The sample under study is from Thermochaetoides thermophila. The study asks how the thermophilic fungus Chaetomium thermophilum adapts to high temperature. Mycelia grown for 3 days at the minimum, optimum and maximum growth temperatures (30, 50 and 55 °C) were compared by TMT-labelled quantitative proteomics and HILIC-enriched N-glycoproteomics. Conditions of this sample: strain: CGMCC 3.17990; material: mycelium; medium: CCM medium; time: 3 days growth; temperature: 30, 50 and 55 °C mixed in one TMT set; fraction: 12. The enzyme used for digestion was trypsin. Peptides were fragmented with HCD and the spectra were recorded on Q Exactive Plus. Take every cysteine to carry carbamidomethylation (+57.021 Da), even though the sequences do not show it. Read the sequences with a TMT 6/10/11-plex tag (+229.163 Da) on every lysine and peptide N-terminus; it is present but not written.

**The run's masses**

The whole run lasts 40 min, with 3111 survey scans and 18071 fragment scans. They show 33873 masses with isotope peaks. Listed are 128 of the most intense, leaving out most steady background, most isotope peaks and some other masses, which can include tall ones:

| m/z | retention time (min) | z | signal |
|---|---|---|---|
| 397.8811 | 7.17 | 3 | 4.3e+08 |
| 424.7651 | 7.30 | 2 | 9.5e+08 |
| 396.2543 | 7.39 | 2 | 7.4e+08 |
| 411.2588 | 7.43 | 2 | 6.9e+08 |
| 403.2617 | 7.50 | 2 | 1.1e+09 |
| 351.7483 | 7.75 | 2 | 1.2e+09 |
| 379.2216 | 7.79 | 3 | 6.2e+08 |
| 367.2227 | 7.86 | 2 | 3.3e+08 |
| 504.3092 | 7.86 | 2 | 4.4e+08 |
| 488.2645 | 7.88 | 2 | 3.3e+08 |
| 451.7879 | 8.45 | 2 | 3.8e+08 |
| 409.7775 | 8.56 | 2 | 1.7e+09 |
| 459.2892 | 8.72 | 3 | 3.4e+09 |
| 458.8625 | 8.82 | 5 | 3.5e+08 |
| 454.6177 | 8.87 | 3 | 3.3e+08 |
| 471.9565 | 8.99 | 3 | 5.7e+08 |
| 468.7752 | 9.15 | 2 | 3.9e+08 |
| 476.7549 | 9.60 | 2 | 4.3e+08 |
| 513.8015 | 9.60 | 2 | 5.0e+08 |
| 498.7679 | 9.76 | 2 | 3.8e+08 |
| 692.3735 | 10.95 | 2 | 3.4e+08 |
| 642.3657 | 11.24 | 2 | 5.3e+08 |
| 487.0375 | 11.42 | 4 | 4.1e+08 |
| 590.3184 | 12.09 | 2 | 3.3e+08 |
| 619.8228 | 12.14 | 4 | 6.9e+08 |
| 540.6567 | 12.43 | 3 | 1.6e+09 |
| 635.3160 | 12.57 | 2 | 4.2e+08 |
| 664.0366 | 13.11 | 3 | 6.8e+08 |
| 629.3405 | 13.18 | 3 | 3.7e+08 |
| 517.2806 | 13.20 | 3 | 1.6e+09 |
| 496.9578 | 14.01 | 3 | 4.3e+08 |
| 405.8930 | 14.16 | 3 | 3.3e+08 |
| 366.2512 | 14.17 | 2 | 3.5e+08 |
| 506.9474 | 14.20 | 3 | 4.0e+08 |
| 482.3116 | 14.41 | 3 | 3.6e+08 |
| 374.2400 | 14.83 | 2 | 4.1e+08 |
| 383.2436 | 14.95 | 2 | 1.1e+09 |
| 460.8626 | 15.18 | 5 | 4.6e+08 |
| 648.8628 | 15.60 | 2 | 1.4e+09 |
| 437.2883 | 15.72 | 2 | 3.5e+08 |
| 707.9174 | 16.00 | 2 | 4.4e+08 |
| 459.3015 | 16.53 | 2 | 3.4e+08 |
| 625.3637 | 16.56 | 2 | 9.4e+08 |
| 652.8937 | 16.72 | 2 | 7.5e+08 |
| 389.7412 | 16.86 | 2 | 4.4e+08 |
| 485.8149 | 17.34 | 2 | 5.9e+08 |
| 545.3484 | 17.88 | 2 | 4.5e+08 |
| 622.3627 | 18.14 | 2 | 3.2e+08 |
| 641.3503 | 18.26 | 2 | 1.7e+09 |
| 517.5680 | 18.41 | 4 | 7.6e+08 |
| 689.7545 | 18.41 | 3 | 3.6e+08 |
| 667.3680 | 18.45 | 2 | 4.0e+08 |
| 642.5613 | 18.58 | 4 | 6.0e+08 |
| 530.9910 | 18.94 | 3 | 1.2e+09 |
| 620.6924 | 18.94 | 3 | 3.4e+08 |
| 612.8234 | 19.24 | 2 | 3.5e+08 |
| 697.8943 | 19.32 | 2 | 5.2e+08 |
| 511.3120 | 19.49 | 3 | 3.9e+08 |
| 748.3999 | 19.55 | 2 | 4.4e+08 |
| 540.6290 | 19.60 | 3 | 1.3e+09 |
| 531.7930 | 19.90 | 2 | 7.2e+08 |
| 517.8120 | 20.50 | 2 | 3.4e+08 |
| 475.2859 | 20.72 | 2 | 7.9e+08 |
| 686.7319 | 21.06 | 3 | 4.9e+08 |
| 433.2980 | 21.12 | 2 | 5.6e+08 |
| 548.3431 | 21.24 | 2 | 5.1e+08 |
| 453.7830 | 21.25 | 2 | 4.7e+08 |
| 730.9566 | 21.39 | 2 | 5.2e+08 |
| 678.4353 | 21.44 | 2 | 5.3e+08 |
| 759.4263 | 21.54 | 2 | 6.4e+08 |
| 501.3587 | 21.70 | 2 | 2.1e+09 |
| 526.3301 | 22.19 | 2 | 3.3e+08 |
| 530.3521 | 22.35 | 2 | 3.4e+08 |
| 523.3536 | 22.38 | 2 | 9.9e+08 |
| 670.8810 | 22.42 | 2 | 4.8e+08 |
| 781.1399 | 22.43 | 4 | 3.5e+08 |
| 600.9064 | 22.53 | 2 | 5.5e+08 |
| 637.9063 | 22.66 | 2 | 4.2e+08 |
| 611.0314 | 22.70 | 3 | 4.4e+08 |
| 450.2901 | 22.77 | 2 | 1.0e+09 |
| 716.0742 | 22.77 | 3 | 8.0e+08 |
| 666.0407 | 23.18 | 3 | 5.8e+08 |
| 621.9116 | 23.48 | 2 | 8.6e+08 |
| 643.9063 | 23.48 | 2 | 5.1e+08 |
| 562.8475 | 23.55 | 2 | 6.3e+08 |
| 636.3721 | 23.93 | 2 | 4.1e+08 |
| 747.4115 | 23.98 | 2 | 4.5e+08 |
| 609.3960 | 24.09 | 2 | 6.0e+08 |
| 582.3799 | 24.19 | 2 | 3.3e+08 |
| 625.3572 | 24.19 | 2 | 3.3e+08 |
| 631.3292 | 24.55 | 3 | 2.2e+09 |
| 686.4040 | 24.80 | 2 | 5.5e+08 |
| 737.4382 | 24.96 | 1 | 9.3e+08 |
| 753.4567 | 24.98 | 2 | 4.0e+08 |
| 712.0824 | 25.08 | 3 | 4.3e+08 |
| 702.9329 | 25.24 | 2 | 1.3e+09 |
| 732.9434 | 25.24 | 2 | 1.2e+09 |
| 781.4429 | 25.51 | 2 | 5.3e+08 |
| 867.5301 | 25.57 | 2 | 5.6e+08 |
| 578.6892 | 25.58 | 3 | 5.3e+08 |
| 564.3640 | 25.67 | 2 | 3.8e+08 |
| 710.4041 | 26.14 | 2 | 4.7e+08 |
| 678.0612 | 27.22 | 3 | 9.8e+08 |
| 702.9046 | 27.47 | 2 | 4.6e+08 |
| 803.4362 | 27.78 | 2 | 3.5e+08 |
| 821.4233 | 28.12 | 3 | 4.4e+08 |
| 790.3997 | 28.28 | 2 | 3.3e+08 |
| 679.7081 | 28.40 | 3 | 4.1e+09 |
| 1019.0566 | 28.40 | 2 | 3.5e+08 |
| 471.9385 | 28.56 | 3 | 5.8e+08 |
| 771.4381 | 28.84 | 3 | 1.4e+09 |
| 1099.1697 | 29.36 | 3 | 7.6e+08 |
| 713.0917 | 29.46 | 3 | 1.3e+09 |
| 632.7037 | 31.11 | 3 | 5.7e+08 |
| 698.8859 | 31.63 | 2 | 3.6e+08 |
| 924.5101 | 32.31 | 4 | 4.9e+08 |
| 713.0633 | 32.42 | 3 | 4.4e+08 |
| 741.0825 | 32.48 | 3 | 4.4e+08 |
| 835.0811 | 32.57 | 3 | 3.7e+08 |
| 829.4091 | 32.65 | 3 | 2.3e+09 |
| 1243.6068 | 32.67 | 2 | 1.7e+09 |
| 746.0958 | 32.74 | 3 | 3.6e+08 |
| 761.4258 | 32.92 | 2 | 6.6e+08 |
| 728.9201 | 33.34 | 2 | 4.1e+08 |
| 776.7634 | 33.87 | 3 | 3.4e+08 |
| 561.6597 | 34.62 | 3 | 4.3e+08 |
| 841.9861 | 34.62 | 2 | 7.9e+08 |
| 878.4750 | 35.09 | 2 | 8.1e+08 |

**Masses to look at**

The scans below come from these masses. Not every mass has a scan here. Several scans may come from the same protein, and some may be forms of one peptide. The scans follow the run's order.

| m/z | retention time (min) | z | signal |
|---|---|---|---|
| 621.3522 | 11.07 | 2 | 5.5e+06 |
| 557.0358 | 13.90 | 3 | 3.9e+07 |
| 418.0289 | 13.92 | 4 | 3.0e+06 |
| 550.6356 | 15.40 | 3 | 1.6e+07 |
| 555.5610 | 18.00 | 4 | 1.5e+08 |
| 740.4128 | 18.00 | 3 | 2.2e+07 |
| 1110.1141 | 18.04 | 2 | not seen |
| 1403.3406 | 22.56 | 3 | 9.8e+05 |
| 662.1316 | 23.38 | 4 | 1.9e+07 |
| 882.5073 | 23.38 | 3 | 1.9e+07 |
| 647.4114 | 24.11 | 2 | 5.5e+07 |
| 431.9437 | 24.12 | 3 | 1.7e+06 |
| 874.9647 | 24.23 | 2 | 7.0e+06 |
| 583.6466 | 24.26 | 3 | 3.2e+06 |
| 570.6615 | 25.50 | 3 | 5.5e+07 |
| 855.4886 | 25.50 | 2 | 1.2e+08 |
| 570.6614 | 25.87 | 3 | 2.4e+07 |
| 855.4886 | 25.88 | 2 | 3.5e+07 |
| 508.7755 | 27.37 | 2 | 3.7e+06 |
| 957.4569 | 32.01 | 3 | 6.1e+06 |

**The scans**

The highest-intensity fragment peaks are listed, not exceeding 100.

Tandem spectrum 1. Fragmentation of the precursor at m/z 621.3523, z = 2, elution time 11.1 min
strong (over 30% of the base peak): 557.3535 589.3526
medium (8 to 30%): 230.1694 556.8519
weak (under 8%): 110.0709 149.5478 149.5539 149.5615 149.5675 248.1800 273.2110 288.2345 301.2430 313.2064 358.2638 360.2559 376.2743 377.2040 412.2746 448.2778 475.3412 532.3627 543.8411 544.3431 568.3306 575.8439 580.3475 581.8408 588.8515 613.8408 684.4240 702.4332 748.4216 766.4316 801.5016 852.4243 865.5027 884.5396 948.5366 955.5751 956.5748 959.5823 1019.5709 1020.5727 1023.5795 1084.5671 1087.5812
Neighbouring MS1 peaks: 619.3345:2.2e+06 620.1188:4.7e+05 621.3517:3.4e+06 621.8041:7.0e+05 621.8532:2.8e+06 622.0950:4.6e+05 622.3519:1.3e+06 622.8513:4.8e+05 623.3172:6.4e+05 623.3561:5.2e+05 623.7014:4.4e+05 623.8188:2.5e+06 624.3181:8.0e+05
Sequences that fit: {"M[+15.9949]VGSM[+15.9949]VK": "70%"}
What each peak is:
376.2743  y1
475.3412  y2
766.4316  y5
865.5027  y6
377.2040  b1
358.2638  y1-H2O
702.4332  y5-CH4SO
748.4216  y5-H2O
801.5016  y6-CH4SO
412.2746  b2-CH4SO
448.2778  a2
589.3526  prec-CH4SO²⁺
230.1694  whole tag

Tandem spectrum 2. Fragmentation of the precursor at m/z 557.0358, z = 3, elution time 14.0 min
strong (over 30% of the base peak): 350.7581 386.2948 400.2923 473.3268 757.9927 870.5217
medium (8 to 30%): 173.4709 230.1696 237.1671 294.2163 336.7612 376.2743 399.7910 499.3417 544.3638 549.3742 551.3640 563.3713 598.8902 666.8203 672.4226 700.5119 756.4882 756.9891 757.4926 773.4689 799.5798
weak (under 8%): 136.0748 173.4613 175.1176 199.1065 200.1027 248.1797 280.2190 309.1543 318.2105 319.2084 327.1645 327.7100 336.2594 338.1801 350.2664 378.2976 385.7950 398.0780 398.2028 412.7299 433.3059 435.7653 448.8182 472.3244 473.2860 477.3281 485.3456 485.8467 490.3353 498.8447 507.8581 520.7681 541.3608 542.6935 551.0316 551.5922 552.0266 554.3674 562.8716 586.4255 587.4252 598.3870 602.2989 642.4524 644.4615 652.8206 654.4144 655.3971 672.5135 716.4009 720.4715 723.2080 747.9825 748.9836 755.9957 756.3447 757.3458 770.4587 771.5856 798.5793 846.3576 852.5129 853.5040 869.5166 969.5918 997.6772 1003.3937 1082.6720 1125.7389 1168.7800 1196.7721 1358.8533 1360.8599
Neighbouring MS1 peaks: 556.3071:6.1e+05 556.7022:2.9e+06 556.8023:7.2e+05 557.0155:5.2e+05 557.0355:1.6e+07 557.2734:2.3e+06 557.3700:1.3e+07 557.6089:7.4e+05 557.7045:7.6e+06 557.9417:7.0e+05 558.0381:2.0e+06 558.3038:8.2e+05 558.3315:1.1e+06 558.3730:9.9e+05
Sequences that fit: {"KIVPTQAPK": "99%"}
What each peak is:
376.2743  y1
473.3268  y2
237.1671  y2²⁺
544.3638  y3
672.4226  y4
773.4689  y5
870.5217  y6
435.7653  y6²⁺
969.5918  y7
1082.6720  y8
587.4252  b1
294.2163  b1²⁺
700.5119  b2
350.7581  b2²⁺
799.5798  b3
400.2923  b3²⁺
448.8182  b4²⁺
997.6772  b5
499.3417  b5²⁺
1125.7389  b6
563.3713  b6²⁺
1196.7721  b7
598.8902  b7²⁺
654.4144  y4-H2O
655.3971  y4-NH3
852.5129  y6-H2O
490.3353  b5-H2O²⁺
554.3674  b6-H2O²⁺
672.5135  a2
771.5856  a3
1168.7800  a7
551.0316  prec-H2O³⁺
551.3640  prec-NH3³⁺
199.1065  internal-PT
200.1027  internal-QA
309.1543  internal-PTQ-H2O
327.1645  internal-PTQ
398.2028  internal-PTQA
230.1696  whole tag

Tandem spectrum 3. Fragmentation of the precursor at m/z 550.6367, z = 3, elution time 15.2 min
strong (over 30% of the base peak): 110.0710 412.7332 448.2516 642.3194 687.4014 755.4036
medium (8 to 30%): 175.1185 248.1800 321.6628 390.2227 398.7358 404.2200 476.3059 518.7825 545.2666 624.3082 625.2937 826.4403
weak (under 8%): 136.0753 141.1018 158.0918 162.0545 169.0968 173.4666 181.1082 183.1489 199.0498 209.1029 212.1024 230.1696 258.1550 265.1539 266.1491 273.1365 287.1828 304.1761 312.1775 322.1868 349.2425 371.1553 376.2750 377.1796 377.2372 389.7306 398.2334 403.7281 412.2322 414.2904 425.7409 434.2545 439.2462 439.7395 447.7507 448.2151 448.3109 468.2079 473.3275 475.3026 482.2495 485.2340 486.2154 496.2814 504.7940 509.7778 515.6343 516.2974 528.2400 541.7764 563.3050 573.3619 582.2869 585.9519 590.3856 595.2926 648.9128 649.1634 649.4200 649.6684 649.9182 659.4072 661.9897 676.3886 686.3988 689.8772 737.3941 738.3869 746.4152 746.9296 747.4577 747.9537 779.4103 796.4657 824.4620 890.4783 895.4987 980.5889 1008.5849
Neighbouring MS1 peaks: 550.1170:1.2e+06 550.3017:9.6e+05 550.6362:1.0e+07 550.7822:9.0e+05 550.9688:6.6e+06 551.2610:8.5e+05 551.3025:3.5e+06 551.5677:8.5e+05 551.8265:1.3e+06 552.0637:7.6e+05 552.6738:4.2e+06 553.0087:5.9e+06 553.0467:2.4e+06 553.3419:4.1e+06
Sequences that fit: {"FVPNHALPPASDR": "99%"}
What each peak is:
175.1185  y1
377.1796  y3
448.2151  y4
545.2666  y5
273.1365  y5²⁺
642.3194  y6
321.6628  y6²⁺
755.4036  y7
826.4403  y8
482.2495  y9²⁺
377.2372  b1
476.3059  b2
573.3619  b3
687.4014  b4
824.4620  b5
412.7332  b5²⁺
895.4987  b6
448.2516  b6²⁺
1008.5849  b7
504.7940  b7²⁺
738.3869  b12²⁺
158.0918  y1-NH3
528.2400  y5-NH3
624.3082  y6-H2O
625.2937  y6-NH3
737.3941  y7-H2O
403.7281  b5-H2O²⁺
404.2200  b5-NH3²⁺
439.2462  b6-H2O²⁺
439.7395  b6-NH3²⁺
496.2814  b7-NH3²⁺
349.2425  a1
448.3109  a2
659.4072  a4
796.4657  a5
980.5889  a7
141.1018  internal-PA-CO
169.0968  internal-PA
181.1082  internal-HA-CO
209.1029  internal-HA
212.1024  internal-PN
266.1491  internal-PPA
322.1868  internal-HAL
371.1553  internal-PASD
468.2079  internal-PPASD
110.0710  Imm-H
230.1696  whole tag

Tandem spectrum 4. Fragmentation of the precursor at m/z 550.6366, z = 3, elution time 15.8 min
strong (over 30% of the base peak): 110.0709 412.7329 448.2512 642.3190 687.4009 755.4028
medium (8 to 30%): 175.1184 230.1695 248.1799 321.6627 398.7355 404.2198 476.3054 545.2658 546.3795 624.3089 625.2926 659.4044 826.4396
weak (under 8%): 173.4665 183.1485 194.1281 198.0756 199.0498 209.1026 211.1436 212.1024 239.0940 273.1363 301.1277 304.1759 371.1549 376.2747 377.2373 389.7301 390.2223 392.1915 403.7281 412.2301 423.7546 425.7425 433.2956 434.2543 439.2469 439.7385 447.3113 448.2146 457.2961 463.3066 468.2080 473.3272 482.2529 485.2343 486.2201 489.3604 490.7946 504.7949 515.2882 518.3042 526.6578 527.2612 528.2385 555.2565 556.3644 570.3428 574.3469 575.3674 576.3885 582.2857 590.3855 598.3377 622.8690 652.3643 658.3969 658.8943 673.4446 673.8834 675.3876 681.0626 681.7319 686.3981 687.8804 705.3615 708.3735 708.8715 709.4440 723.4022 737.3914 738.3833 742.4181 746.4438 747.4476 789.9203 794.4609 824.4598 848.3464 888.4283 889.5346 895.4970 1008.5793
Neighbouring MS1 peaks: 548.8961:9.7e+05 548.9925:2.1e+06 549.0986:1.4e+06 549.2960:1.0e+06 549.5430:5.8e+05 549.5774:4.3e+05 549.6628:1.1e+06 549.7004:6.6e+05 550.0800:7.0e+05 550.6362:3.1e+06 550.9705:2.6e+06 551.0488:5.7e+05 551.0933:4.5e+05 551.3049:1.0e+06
The same precursor as scan 3. The peaks in common include scan 3's y4, y5, y5²⁺, y6, y6²⁺, y7, y8 and y9²⁺.
Sequences that fit: {"FVPNHALPPASDR": "99%"}
What each peak is:
175.1184  y1
448.2146  y4
545.2658  y5
273.1363  y5²⁺
642.3190  y6
321.6627  y6²⁺
755.4028  y7
826.4396  y8
482.2529  y9²⁺
377.2373  b1
476.3054  b2
687.4009  b4
824.4598  b5
412.7329  b5²⁺
895.4970  b6
448.2512  b6²⁺
1008.5793  b7
504.7949  b7²⁺
527.2612  y5-H2O
528.2385  y5-NH3
624.3089  y6-H2O
625.2926  y6-NH3
737.3914  y7-H2O
403.7281  b5-H2O²⁺
404.2198  b5-NH3²⁺
439.2469  b6-H2O²⁺
439.7385  b6-NH3²⁺
659.4044  a4
183.1485  internal-LP-CO
209.1026  internal-HA
211.1436  internal-LP
212.1024  internal-PN
371.1549  internal-PASD
468.2080  internal-PPASD
110.0709  Imm-H
230.1695  whole tag

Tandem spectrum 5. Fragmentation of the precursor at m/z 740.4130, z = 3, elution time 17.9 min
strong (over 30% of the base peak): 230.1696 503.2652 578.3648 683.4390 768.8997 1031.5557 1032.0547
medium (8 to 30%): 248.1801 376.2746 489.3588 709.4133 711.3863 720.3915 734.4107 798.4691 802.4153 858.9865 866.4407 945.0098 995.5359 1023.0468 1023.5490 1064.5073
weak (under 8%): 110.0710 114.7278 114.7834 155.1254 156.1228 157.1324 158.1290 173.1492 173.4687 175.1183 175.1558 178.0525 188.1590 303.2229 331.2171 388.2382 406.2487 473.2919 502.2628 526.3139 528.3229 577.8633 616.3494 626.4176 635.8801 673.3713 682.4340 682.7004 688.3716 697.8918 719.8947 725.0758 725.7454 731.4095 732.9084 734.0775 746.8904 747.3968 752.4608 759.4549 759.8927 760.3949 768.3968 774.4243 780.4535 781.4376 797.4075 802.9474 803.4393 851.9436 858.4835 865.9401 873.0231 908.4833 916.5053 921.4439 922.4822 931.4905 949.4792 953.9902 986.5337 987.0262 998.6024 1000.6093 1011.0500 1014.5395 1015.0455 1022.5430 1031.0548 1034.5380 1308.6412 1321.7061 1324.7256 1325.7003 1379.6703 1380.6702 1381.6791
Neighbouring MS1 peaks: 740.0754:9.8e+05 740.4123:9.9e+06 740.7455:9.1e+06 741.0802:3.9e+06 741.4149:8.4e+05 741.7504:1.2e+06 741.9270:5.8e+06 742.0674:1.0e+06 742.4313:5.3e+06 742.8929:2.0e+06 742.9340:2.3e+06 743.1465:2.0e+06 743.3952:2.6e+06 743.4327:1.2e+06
Sequences that fit: {"TGDIGEFDKN[+0.9840]GHLK": "99%"}
What each peak is:
376.2746  y1
489.3588  y2
626.4176  y3
683.4390  y4
798.4691  y5
578.3648  y6²⁺
635.8801  y7²⁺
709.4133  y8²⁺
858.9865  y11²⁺
916.5053  y12²⁺
945.0098  y13²⁺
331.2171  b1
388.2382  b2
503.2652  b3
616.3494  b4
673.3713  b5
802.4153  b6
949.4792  b7
1064.5073  b8
711.3863  b9²⁺
768.8997  b10²⁺
797.4075  b11²⁺
865.9401  b12²⁺
922.4822  b13²⁺
781.4376  y5-NH3
759.8927  b10-H2O²⁺
303.2229  a1
734.4107  prec-H2O³⁺
473.2919  internal-DK
110.0710  Imm-H
230.1696  whole tag
760.3949  b10-H2O²⁺ isotope
866.4407  b12²⁺ isotope

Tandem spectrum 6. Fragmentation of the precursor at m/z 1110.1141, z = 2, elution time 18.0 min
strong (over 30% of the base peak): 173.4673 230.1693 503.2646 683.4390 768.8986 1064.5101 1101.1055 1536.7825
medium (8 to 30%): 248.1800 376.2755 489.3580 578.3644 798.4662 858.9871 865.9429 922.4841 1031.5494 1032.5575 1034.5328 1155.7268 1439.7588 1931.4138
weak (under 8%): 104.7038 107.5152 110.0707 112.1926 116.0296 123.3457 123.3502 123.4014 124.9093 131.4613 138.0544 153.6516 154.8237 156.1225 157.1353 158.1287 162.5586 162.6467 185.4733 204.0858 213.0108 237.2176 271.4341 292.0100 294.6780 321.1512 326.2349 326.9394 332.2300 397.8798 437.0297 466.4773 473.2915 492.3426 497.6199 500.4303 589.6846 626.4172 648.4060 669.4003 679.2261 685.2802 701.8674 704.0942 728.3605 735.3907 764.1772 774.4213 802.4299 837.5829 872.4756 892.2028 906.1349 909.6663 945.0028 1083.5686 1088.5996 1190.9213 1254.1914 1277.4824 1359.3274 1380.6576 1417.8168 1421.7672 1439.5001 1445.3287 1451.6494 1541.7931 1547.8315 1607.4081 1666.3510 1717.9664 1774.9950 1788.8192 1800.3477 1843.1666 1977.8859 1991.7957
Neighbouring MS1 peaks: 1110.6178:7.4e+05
Same neutral mass as scan 5, in a different charge state and at about the same time. Recurring here: that scan's b13²⁺, y1, y2, y3, y4, y5, y11²⁺ and y13²⁺.
Sequences that fit: {"TGDIGEFDKN[+0.9840]GHLK": "99%"}
What each peak is:
376.2755  y1
489.3580  y2
626.4172  y3
683.4390  y4
798.4662  y5
1155.7268  y6
1417.8168  y8
858.9871  y11²⁺
945.0028  y13²⁺
503.2646  b3
1064.5101  b8
1421.7672  b9
1536.7825  b10
768.8986  b10²⁺
865.9429  b12²⁺
922.4841  b13²⁺
1101.1055  prec-H2O²⁺
473.2915  internal-DK
735.3907  internal-FDKN[+0.9840]
110.0707  Imm-H
230.1693  whole tag

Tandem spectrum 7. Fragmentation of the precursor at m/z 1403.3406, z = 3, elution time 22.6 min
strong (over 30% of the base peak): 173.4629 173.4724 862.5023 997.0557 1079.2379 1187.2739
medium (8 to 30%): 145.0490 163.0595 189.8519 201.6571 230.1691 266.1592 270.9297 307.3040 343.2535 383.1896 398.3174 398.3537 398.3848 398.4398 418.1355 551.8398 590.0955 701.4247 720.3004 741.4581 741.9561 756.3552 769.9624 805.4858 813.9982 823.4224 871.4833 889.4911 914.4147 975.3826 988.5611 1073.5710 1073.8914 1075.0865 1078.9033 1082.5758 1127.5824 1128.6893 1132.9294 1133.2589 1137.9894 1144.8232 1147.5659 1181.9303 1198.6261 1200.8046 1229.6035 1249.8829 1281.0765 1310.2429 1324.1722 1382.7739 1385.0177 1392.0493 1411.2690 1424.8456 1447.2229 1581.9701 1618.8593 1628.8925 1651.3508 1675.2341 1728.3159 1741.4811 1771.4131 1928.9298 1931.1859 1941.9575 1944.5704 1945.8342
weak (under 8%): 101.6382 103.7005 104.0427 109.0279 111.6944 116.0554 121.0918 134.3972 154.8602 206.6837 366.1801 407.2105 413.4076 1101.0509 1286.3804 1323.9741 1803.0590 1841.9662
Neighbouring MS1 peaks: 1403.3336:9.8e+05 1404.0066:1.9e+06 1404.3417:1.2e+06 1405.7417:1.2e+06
Sequences that fit: unidentified

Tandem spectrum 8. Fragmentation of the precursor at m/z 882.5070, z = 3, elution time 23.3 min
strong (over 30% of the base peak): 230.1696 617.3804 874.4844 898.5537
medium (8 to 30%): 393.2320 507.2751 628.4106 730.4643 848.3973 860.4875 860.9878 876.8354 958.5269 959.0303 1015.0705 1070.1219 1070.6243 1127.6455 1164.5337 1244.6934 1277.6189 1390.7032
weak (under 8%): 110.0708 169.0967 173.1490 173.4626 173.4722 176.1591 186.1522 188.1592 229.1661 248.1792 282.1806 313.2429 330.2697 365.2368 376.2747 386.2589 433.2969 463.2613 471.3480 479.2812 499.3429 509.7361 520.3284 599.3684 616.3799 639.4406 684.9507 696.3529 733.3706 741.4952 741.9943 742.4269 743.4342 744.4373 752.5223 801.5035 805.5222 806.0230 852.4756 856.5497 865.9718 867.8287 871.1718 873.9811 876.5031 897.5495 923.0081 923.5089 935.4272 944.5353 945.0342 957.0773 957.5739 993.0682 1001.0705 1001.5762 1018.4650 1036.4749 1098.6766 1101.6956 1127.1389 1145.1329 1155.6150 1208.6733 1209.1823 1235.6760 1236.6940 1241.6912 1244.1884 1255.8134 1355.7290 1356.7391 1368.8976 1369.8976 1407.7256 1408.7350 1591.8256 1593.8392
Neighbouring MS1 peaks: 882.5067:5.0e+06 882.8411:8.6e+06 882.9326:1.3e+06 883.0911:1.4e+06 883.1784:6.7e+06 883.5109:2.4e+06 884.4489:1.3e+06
Sequences that fit: {"YNPEDSTQILKPALPSGK": "99%"}
What each peak is:
376.2747  y1
433.2969  y2
520.3284  y3
617.3804  y4
730.4643  y5
801.5035  y6
898.5537  y7
1255.8134  y8
628.4106  y8²⁺
1368.8976  y9
684.9507  y9²⁺
741.4952  y10²⁺
805.5222  y11²⁺
957.0773  y14²⁺
1070.1219  y16²⁺
1127.1389  y17²⁺
393.2320  b1
507.2751  b2
733.3706  b4
848.3973  b5
935.4272  b6
1036.4749  b7
1164.5337  b8
1277.6189  b9
1390.7032  b10
874.4844  b11²⁺
923.0081  b12²⁺
958.5269  b13²⁺
1015.0705  b14²⁺
599.3684  y4-H2O
1018.4650  b7-H2O
865.9718  b11-NH3²⁺
365.2368  a1
479.2812  a2
876.5031  prec-H2O³⁺
876.8354  prec-NH3³⁺
169.0967  internal-PA
282.1806  internal-PAL
471.3480  internal-LK
639.4406  internal-LKPA
230.1696  whole tag
741.9943  y10²⁺ isotope
806.0230  y11²⁺ isotope
923.5089  b12²⁺ isotope
957.5739  y14²⁺ isotope
959.0303  b13²⁺ isotope
1070.6243  y16²⁺ isotope
1127.6455  y17²⁺ isotope
1369.8976  y9 isotope

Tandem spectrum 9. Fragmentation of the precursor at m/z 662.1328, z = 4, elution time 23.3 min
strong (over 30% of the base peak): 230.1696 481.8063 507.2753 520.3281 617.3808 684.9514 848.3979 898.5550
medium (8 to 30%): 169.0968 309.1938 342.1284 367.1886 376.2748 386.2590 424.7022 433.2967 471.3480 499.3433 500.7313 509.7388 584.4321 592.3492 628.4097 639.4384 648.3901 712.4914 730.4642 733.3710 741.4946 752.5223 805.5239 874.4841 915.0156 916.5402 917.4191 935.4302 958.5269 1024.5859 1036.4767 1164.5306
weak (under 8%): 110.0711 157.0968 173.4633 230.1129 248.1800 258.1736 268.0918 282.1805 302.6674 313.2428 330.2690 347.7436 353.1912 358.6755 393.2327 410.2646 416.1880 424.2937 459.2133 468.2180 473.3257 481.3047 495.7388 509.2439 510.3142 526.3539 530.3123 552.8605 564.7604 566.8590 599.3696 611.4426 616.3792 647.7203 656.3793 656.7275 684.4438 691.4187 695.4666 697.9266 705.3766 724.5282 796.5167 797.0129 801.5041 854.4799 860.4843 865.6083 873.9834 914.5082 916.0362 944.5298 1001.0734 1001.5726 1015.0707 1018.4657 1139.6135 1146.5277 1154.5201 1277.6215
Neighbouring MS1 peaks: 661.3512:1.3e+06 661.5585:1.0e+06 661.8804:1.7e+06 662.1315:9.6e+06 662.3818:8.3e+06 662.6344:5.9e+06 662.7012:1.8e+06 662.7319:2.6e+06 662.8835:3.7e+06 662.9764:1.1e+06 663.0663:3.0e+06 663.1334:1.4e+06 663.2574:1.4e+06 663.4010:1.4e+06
The same neutral mass as scan 8, in a different charge state and at about the same time. Shared peaks include scan 8's y4, y5, y6, y7, y8²⁺, y9²⁺, y10²⁺ and y11²⁺.
Sequences that fit: {"YNPEDSTQILKPALPSGK": "99%"}
What each peak is:
376.2748  y1
433.2967  y2
520.3281  y3
617.3808  y4
309.1938  y4²⁺
730.4642  y5
801.5041  y6
898.5550  y7
628.4097  y8²⁺
684.9514  y9²⁺
741.4946  y10²⁺
805.5239  y11²⁺
393.2327  b1
507.2753  b2
733.3710  b4
848.3979  b5
935.4302  b6
1036.4767  b7
1164.5306  b8
1277.6215  b9
874.4841  b11²⁺
958.5269  b13²⁺
1015.0707  b14²⁺
599.3696  y4-H2O
796.5167  y11-H2O²⁺
797.0129  y11-NH3²⁺
917.4191  b6-H2O
1018.4657  b7-H2O
1146.5277  b8-H2O
705.3766  a4
169.0968  internal-PA
230.1129  internal-TQ
282.1805  internal-PAL
342.1284  internal-PED
471.3480  internal-LK
526.3539  internal-KPA
584.4321  internal-ILK
639.4384  internal-LKPA
712.4914  internal-QILK
230.1696  whole tag

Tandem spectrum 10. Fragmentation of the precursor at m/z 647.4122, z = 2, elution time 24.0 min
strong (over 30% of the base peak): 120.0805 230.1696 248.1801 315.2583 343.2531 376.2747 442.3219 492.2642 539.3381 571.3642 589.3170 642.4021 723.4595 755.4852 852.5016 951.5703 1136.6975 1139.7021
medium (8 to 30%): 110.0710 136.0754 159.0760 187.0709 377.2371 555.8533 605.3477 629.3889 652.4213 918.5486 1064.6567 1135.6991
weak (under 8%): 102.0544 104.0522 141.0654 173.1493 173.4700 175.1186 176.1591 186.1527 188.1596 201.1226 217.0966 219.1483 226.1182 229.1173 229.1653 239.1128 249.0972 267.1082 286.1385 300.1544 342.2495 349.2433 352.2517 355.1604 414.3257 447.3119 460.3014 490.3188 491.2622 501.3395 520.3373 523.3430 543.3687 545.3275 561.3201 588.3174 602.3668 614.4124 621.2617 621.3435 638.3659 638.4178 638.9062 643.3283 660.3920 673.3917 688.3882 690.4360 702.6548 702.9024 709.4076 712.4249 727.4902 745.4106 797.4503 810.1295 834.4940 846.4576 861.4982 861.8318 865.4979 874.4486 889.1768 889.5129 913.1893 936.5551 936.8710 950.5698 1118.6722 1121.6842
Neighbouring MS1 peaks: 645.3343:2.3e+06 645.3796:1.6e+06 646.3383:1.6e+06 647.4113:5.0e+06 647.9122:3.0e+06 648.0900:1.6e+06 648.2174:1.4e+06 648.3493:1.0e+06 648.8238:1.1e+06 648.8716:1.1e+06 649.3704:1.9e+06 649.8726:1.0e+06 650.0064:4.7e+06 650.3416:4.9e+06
Sequences that fit: {"IVEAIYK": "99%"}
What each peak is:
376.2747  y1
539.3381  y2
652.4213  y3
723.4595  y4
852.5016  y5
951.5703  y6
343.2531  b1
442.3219  b2
571.3642  b3
642.4021  b4
755.4852  b5
918.5486  b6
834.4940  y5-H2O
315.2583  a1
414.3257  a2
543.3687  a3
727.4902  a5
201.1226  internal-VE-CO
229.1173  internal-VE
300.1544  internal-VEA
102.0544  Imm-E
136.0754  Imm-Y
230.1696  whole tag

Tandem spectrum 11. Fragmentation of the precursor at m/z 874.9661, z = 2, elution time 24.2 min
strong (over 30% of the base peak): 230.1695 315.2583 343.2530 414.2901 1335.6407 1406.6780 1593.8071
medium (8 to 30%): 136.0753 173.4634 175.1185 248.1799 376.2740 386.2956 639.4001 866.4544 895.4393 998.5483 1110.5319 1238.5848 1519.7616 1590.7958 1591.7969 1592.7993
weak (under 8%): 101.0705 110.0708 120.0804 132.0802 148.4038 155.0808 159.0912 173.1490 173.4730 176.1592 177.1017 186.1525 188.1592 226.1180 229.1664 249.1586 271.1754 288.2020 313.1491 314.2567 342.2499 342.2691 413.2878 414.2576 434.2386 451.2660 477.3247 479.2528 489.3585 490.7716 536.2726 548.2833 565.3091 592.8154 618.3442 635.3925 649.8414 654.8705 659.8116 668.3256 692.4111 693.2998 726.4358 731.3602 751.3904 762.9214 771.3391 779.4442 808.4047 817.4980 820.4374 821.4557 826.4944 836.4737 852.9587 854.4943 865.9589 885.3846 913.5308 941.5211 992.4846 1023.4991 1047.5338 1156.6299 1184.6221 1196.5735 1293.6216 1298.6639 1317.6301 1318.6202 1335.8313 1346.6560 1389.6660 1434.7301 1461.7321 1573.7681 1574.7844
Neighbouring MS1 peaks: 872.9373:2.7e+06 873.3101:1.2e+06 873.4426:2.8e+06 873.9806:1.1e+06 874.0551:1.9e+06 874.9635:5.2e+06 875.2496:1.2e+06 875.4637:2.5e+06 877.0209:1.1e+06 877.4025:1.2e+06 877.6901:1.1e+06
Sequences that fit: {"LAPQSQSGWNYLR": "99%"}
What each peak is:
175.1185  y1
288.2020  y2
451.2660  y3
565.3091  y4
751.3904  y5
808.4047  y6
895.4393  y7
1023.4991  y8
1110.5319  y9
1238.5848  y10
1335.6407  y11
668.3256  y11²⁺
1406.6780  y12
343.2530  b1
414.2901  b2
639.4001  b4
726.4358  b5
854.4943  b6
941.5211  b7
998.5483  b8
1184.6221  b9
1298.6639  b10
1461.7321  b11
271.1754  y2-NH3
434.2386  y3-NH3
548.2833  y4-NH3
1317.6301  y11-H2O
1318.6202  y11-NH3
659.8116  y11-NH3²⁺
1389.6660  y12-NH3
836.4737  b6-H2O
315.2583  a1
386.2956  a2
826.4944  a6
913.5308  a7
1156.6299  a9
865.9589  prec-H2O²⁺
866.4544  prec-NH3²⁺
226.1180  internal-PQ
313.1491  internal-PQS
101.0705  Imm-Q
136.0753  Imm-Y
159.0912  Imm-W
230.1695  whole tag

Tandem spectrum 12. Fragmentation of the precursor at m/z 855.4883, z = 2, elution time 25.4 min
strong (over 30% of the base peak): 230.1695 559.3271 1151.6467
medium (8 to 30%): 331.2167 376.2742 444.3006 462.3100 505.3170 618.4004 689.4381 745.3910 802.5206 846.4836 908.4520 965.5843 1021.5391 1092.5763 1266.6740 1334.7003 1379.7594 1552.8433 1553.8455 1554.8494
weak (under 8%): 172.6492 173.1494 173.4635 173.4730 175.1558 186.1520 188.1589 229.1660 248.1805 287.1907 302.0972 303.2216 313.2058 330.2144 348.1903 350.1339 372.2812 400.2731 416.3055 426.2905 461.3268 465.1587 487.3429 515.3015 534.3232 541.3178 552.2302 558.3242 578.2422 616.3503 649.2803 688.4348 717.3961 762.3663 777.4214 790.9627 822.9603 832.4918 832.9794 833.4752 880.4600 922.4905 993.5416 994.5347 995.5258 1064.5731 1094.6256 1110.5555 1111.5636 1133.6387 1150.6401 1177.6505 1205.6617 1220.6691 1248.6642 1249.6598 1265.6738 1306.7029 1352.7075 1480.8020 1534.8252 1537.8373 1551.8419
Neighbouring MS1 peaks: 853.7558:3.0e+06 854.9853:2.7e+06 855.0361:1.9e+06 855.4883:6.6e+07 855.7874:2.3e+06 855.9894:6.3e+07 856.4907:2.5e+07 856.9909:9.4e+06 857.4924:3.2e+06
Sequences that fit: {"TLN[+0.9840]GEYIALEK": "99%"}
What each peak is:
376.2742  y1
505.3170  y2
618.4004  y3
689.4381  y4
802.5206  y5
965.5843  y6
1094.6256  y7
1151.6467  y8
1266.6740  y9
1379.7594  y10
331.2167  b1
444.3006  b2
559.3271  b3
616.3503  b4
745.3910  b5
908.4520  b6
1021.5391  b7
1092.5763  b8
1205.6617  b9
1334.7003  b10
1133.6387  y8-H2O
1248.6642  y9-H2O
426.2905  b2-H2O
541.3178  b3-H2O
303.2216  a1
416.3055  a2
717.3961  a5
880.4600  a6
993.5416  a7
1064.5731  a8
1306.7029  a10
846.4836  prec-H2O²⁺
302.0972  internal-N[+0.9840]GE
348.1903  internal-YIA
350.1339  internal-GEY
465.1587  internal-N[+0.9840]GEY
230.1695  whole tag

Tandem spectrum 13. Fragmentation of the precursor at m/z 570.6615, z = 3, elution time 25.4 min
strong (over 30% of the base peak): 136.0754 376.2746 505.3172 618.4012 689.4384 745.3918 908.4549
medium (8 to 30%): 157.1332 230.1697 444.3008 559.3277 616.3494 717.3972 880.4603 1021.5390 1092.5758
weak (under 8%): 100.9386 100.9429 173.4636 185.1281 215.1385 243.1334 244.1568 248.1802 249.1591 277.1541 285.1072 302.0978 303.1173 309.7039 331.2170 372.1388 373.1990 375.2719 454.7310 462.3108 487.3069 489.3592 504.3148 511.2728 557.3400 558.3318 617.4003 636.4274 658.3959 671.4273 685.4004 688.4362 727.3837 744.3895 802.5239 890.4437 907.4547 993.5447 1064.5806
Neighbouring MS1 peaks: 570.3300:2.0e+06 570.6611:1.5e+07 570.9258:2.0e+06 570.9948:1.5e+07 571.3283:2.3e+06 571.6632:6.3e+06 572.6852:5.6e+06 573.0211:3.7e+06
Same neutral mass as scan 12, in a different charge state and at about the same time. Shared peaks include that scan's b6, b7, b8, y1, y2, y3, y4 and y5.
Sequences that fit: {"TLN[+0.9840]GEYIALEK": "99%"}
What each peak is:
376.2746  y1
505.3172  y2
618.4012  y3
309.7039  y3²⁺
689.4384  y4
802.5239  y5
331.2170  b1
444.3008  b2
559.3277  b3
616.3494  b4
745.3918  b5
908.4549  b6
1021.5390  b7
1092.5758  b8
487.3069  y2-H2O
244.1568  y2-H2O²⁺
671.4273  y4-H2O
727.3837  b5-H2O
890.4437  b6-H2O
717.3972  a5
880.4603  a6
993.5447  a7
1064.5806  a8
157.1332  internal-IA-CO
185.1281  internal-IA
215.1385  internal-LE-CO
243.1334  internal-LE
249.1591  internal-YI-CO
277.1541  internal-YI
302.0978  internal-N[+0.9840]GE
136.0754  Imm-Y
230.1697  whole tag

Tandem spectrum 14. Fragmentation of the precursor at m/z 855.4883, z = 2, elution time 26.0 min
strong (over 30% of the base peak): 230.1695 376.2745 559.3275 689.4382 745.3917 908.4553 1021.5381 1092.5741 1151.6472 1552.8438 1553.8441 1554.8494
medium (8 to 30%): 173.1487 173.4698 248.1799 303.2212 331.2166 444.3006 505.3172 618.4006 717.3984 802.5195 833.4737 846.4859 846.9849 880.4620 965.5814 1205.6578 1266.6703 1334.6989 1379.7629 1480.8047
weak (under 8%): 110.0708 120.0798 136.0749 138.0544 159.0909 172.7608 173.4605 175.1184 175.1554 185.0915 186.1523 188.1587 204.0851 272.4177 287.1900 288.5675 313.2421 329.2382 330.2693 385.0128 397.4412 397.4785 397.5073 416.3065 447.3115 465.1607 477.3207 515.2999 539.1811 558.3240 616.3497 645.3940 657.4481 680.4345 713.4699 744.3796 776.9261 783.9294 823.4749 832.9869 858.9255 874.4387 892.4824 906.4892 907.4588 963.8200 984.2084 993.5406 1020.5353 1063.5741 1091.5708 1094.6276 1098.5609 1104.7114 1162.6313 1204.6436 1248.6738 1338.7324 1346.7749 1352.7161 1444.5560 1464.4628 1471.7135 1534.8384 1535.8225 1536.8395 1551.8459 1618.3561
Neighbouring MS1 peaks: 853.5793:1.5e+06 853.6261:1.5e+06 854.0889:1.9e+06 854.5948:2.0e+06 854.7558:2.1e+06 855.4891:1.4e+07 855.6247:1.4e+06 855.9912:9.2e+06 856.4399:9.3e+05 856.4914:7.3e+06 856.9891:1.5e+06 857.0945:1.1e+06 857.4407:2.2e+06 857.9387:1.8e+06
Same precursor as scan 12. The peaks in common include scan 12's y3, y4, y5, y6, y7, y8, y9 and y10.
Sequences that fit: {"TLN[+0.9840]GEYIALEK": "99%"}
What each peak is:
376.2745  y1
505.3172  y2
618.4006  y3
689.4382  y4
802.5195  y5
965.5814  y6
1094.6276  y7
1151.6472  y8
1266.6703  y9
1379.7629  y10
331.2166  b1
444.3006  b2
559.3275  b3
616.3497  b4
745.3917  b5
908.4553  b6
1021.5381  b7
1092.5741  b8
1205.6578  b9
1334.6989  b10
1248.6738  y9-H2O
303.2212  a1
416.3065  a2
717.3984  a5
880.4620  a6
993.5406  a7
846.4859  prec-H2O²⁺
465.1607  internal-N[+0.9840]GEY
136.0749  Imm-Y
230.1695  whole tag
846.9849  prec-H2O²⁺ isotope

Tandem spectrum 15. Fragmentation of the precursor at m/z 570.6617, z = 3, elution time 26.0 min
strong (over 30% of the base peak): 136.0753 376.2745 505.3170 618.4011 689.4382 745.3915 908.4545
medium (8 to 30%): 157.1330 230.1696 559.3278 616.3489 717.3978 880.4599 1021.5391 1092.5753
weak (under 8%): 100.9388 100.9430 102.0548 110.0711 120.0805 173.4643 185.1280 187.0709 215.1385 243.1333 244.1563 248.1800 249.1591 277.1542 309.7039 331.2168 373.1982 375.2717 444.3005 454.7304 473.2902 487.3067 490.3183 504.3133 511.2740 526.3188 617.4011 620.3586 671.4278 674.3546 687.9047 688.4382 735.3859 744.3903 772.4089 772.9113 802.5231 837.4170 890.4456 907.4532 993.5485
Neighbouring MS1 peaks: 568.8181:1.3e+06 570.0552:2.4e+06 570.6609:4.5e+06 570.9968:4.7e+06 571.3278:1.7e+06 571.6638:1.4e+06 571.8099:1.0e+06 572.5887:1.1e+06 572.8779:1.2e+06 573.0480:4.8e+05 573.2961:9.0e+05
The same precursor as scan 13. Shared peaks include that scan's b7, b8, y1, y2, y3, y3²⁺, y4 and y5.
Sequences that fit: {"TLN[+0.9840]GEYIALEK": "99%"}
What each peak is:
376.2745  y1
505.3170  y2
618.4011  y3
309.7039  y3²⁺
689.4382  y4
802.5231  y5
331.2168  b1
444.3005  b2
559.3278  b3
616.3489  b4
745.3915  b5
908.4545  b6
1021.5391  b7
1092.5753  b8
487.3067  y2-H2O
244.1563  y2-H2O²⁺
671.4278  y4-H2O
890.4456  b6-H2O
717.3978  a5
880.4599  a6
993.5485  a7
157.1330  internal-IA-CO
185.1280  internal-IA
187.0709  internal-GE
215.1385  internal-LE-CO
243.1333  internal-LE
249.1591  internal-YI-CO
277.1542  internal-YI
102.0548  Imm-E
136.0753  Imm-Y
230.1696  whole tag

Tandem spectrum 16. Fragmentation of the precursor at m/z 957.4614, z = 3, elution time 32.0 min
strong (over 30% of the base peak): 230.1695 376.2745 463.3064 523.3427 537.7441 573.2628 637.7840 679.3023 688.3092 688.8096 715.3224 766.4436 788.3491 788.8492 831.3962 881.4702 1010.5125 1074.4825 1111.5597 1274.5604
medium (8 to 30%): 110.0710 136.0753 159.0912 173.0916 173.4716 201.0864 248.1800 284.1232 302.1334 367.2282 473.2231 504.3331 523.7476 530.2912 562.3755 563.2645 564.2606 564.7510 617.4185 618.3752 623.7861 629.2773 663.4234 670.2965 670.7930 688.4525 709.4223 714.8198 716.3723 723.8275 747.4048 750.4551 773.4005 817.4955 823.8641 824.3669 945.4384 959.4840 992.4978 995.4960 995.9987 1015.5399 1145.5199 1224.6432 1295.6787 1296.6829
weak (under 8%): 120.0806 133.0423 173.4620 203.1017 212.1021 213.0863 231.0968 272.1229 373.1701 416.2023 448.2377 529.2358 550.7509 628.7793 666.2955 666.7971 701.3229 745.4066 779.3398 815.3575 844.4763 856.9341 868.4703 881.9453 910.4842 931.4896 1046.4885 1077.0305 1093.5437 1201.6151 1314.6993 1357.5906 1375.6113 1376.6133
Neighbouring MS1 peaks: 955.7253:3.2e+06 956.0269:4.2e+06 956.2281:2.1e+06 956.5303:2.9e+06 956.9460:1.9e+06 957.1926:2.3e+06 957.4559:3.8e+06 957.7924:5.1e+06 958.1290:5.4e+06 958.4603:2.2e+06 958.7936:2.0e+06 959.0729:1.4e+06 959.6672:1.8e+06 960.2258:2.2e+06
Sequences that fit: {"HYWDNEAETAEAITEDGWFK": "99%"}
What each peak is:
376.2745  y1
523.3427  y2
709.4223  y3
766.4436  y4
881.4702  y5
1010.5125  y6
1111.5597  y7
1224.6432  y8
1295.6787  y9
367.2282  b1
530.2912  b2
716.3723  b3
831.3962  b4
416.2023  b4²⁺
945.4384  b5
473.2231  b5²⁺
1074.4825  b6
537.7441  b6²⁺
1145.5199  b7
573.2628  b7²⁺
1274.5604  b8
637.7840  b8²⁺
1375.6113  b9
688.3092  b9²⁺
723.8275  b10²⁺
788.3491  b11²⁺
823.8641  b12²⁺
992.4978  y6-H2O
1093.5437  y7-H2O
529.2358  b6-NH3²⁺
564.2606  b7-H2O²⁺
564.7510  b7-NH3²⁺
628.7793  b8-H2O²⁺
629.2773  b8-NH3²⁺
1357.5906  b9-H2O
679.3023  b9-H2O²⁺
714.8198  b10-H2O²⁺
779.3398  b11-H2O²⁺
815.3575  b12-NH3²⁺
1046.4885  a6
173.0916  internal-TA
201.0864  internal-EA
203.1017  internal-ET-CO
213.0863  internal-ET-H2O
231.0968  internal-ET
272.1229  internal-AEA
284.1232  internal-AET-H2O
302.1334  internal-AET
373.1701  internal-AETA
110.0710  Imm-H
120.0806  Imm-F
136.0753  Imm-Y
159.0912  Imm-W
230.1695  whole tag
688.8096  b9²⁺ isotope
715.3224  b10-H2O²⁺ isotope
788.8492  b11²⁺ isotope
824.3669  b12²⁺ isotope
1296.6829  y9 isotope
1376.6133  b9 isotope

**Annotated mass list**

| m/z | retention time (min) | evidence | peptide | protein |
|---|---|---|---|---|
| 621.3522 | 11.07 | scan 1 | M[+15.9949]VGSM[+15.9949]VK (uncertain) | Calcium-binding protein NCS-1 (G0S3P8), if the peptide is right |
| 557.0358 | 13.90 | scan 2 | KIVPTQAPK | 40S ribosomal protein S26 (G0S2X4) |
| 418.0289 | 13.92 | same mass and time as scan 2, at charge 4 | KIVPTQAPK | 40S ribosomal protein S26 (G0S2X4) |
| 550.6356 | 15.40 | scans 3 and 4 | FVPNHALPPASDR | Ergosterol biosynthetic protein 28 (G0S7B4) |
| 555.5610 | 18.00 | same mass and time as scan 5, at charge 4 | TGDIGEFDKN[+0.9840]GHLK | AMP-dependent synthetase/ligase domain-containing protein (G0S3P9) |
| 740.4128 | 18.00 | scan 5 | TGDIGEFDKN[+0.9840]GHLK | AMP-dependent synthetase/ligase domain-containing protein (G0S3P9) |
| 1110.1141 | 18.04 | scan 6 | TGDIGEFDKN[+0.9840]GHLK | AMP-dependent synthetase/ligase domain-containing protein (G0S3P9) |
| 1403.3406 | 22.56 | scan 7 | unknown | - |
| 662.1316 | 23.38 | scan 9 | YNPEDSTQILKPALPSGK | Ergosterol biosynthetic protein 28 (G0S7B4) |
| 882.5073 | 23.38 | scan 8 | YNPEDSTQILKPALPSGK | Ergosterol biosynthetic protein 28 (G0S7B4) |
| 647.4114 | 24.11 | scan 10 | IVEAIYK | Calcium-binding protein NCS-1 (G0S3P8) |
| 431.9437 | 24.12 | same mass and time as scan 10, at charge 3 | IVEAIYK | Calcium-binding protein NCS-1 (G0S3P8) |
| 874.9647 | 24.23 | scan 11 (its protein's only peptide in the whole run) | LAPQSQSGWNYLR | Protein farnesyltransferase/geranylgeranyltransferase type-1 subunit alpha (G0SG91) (rests on one peptide) |
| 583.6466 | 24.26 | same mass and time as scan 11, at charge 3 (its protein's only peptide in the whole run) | LAPQSQSGWNYLR | Protein farnesyltransferase/geranylgeranyltransferase type-1 subunit alpha (G0SG91) (rests on one peptide) |
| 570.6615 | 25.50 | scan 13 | TLN[+0.9840]GEYIALEK | AMP-dependent synthetase/ligase domain-containing protein (G0S3P9) |
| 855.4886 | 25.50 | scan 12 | TLN[+0.9840]GEYIALEK | AMP-dependent synthetase/ligase domain-containing protein (G0S3P9) |
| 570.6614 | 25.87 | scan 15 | TLN[+0.9840]GEYIALEK | AMP-dependent synthetase/ligase domain-containing protein (G0S3P9) |
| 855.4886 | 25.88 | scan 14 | TLN[+0.9840]GEYIALEK | AMP-dependent synthetase/ligase domain-containing protein (G0S3P9) |
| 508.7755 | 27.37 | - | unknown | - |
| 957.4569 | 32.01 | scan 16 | HYWDNEAETAEAITEDGWFK | AMP-dependent synthetase/ligase domain-containing protein (G0S3P9) |

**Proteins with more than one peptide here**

- Scans 3, 4, 8 and 9: 2 peptides of Ergosterol biosynthetic protein 28 (CTHT_0036250, G0S7B4, Chaetomium thermophilum). These scans cover residues 49-79 of its 173 residues.
- Scans 5, 6, 12, 13, 14, 15 and 16: 3 peptides of AMP-dependent synthetase/ligase domain-containing protein (CTHT_0030170, G0S3P9, Chaetomium thermophilum). These scans cover residues 516-549 and 560-570 of its 694 residues.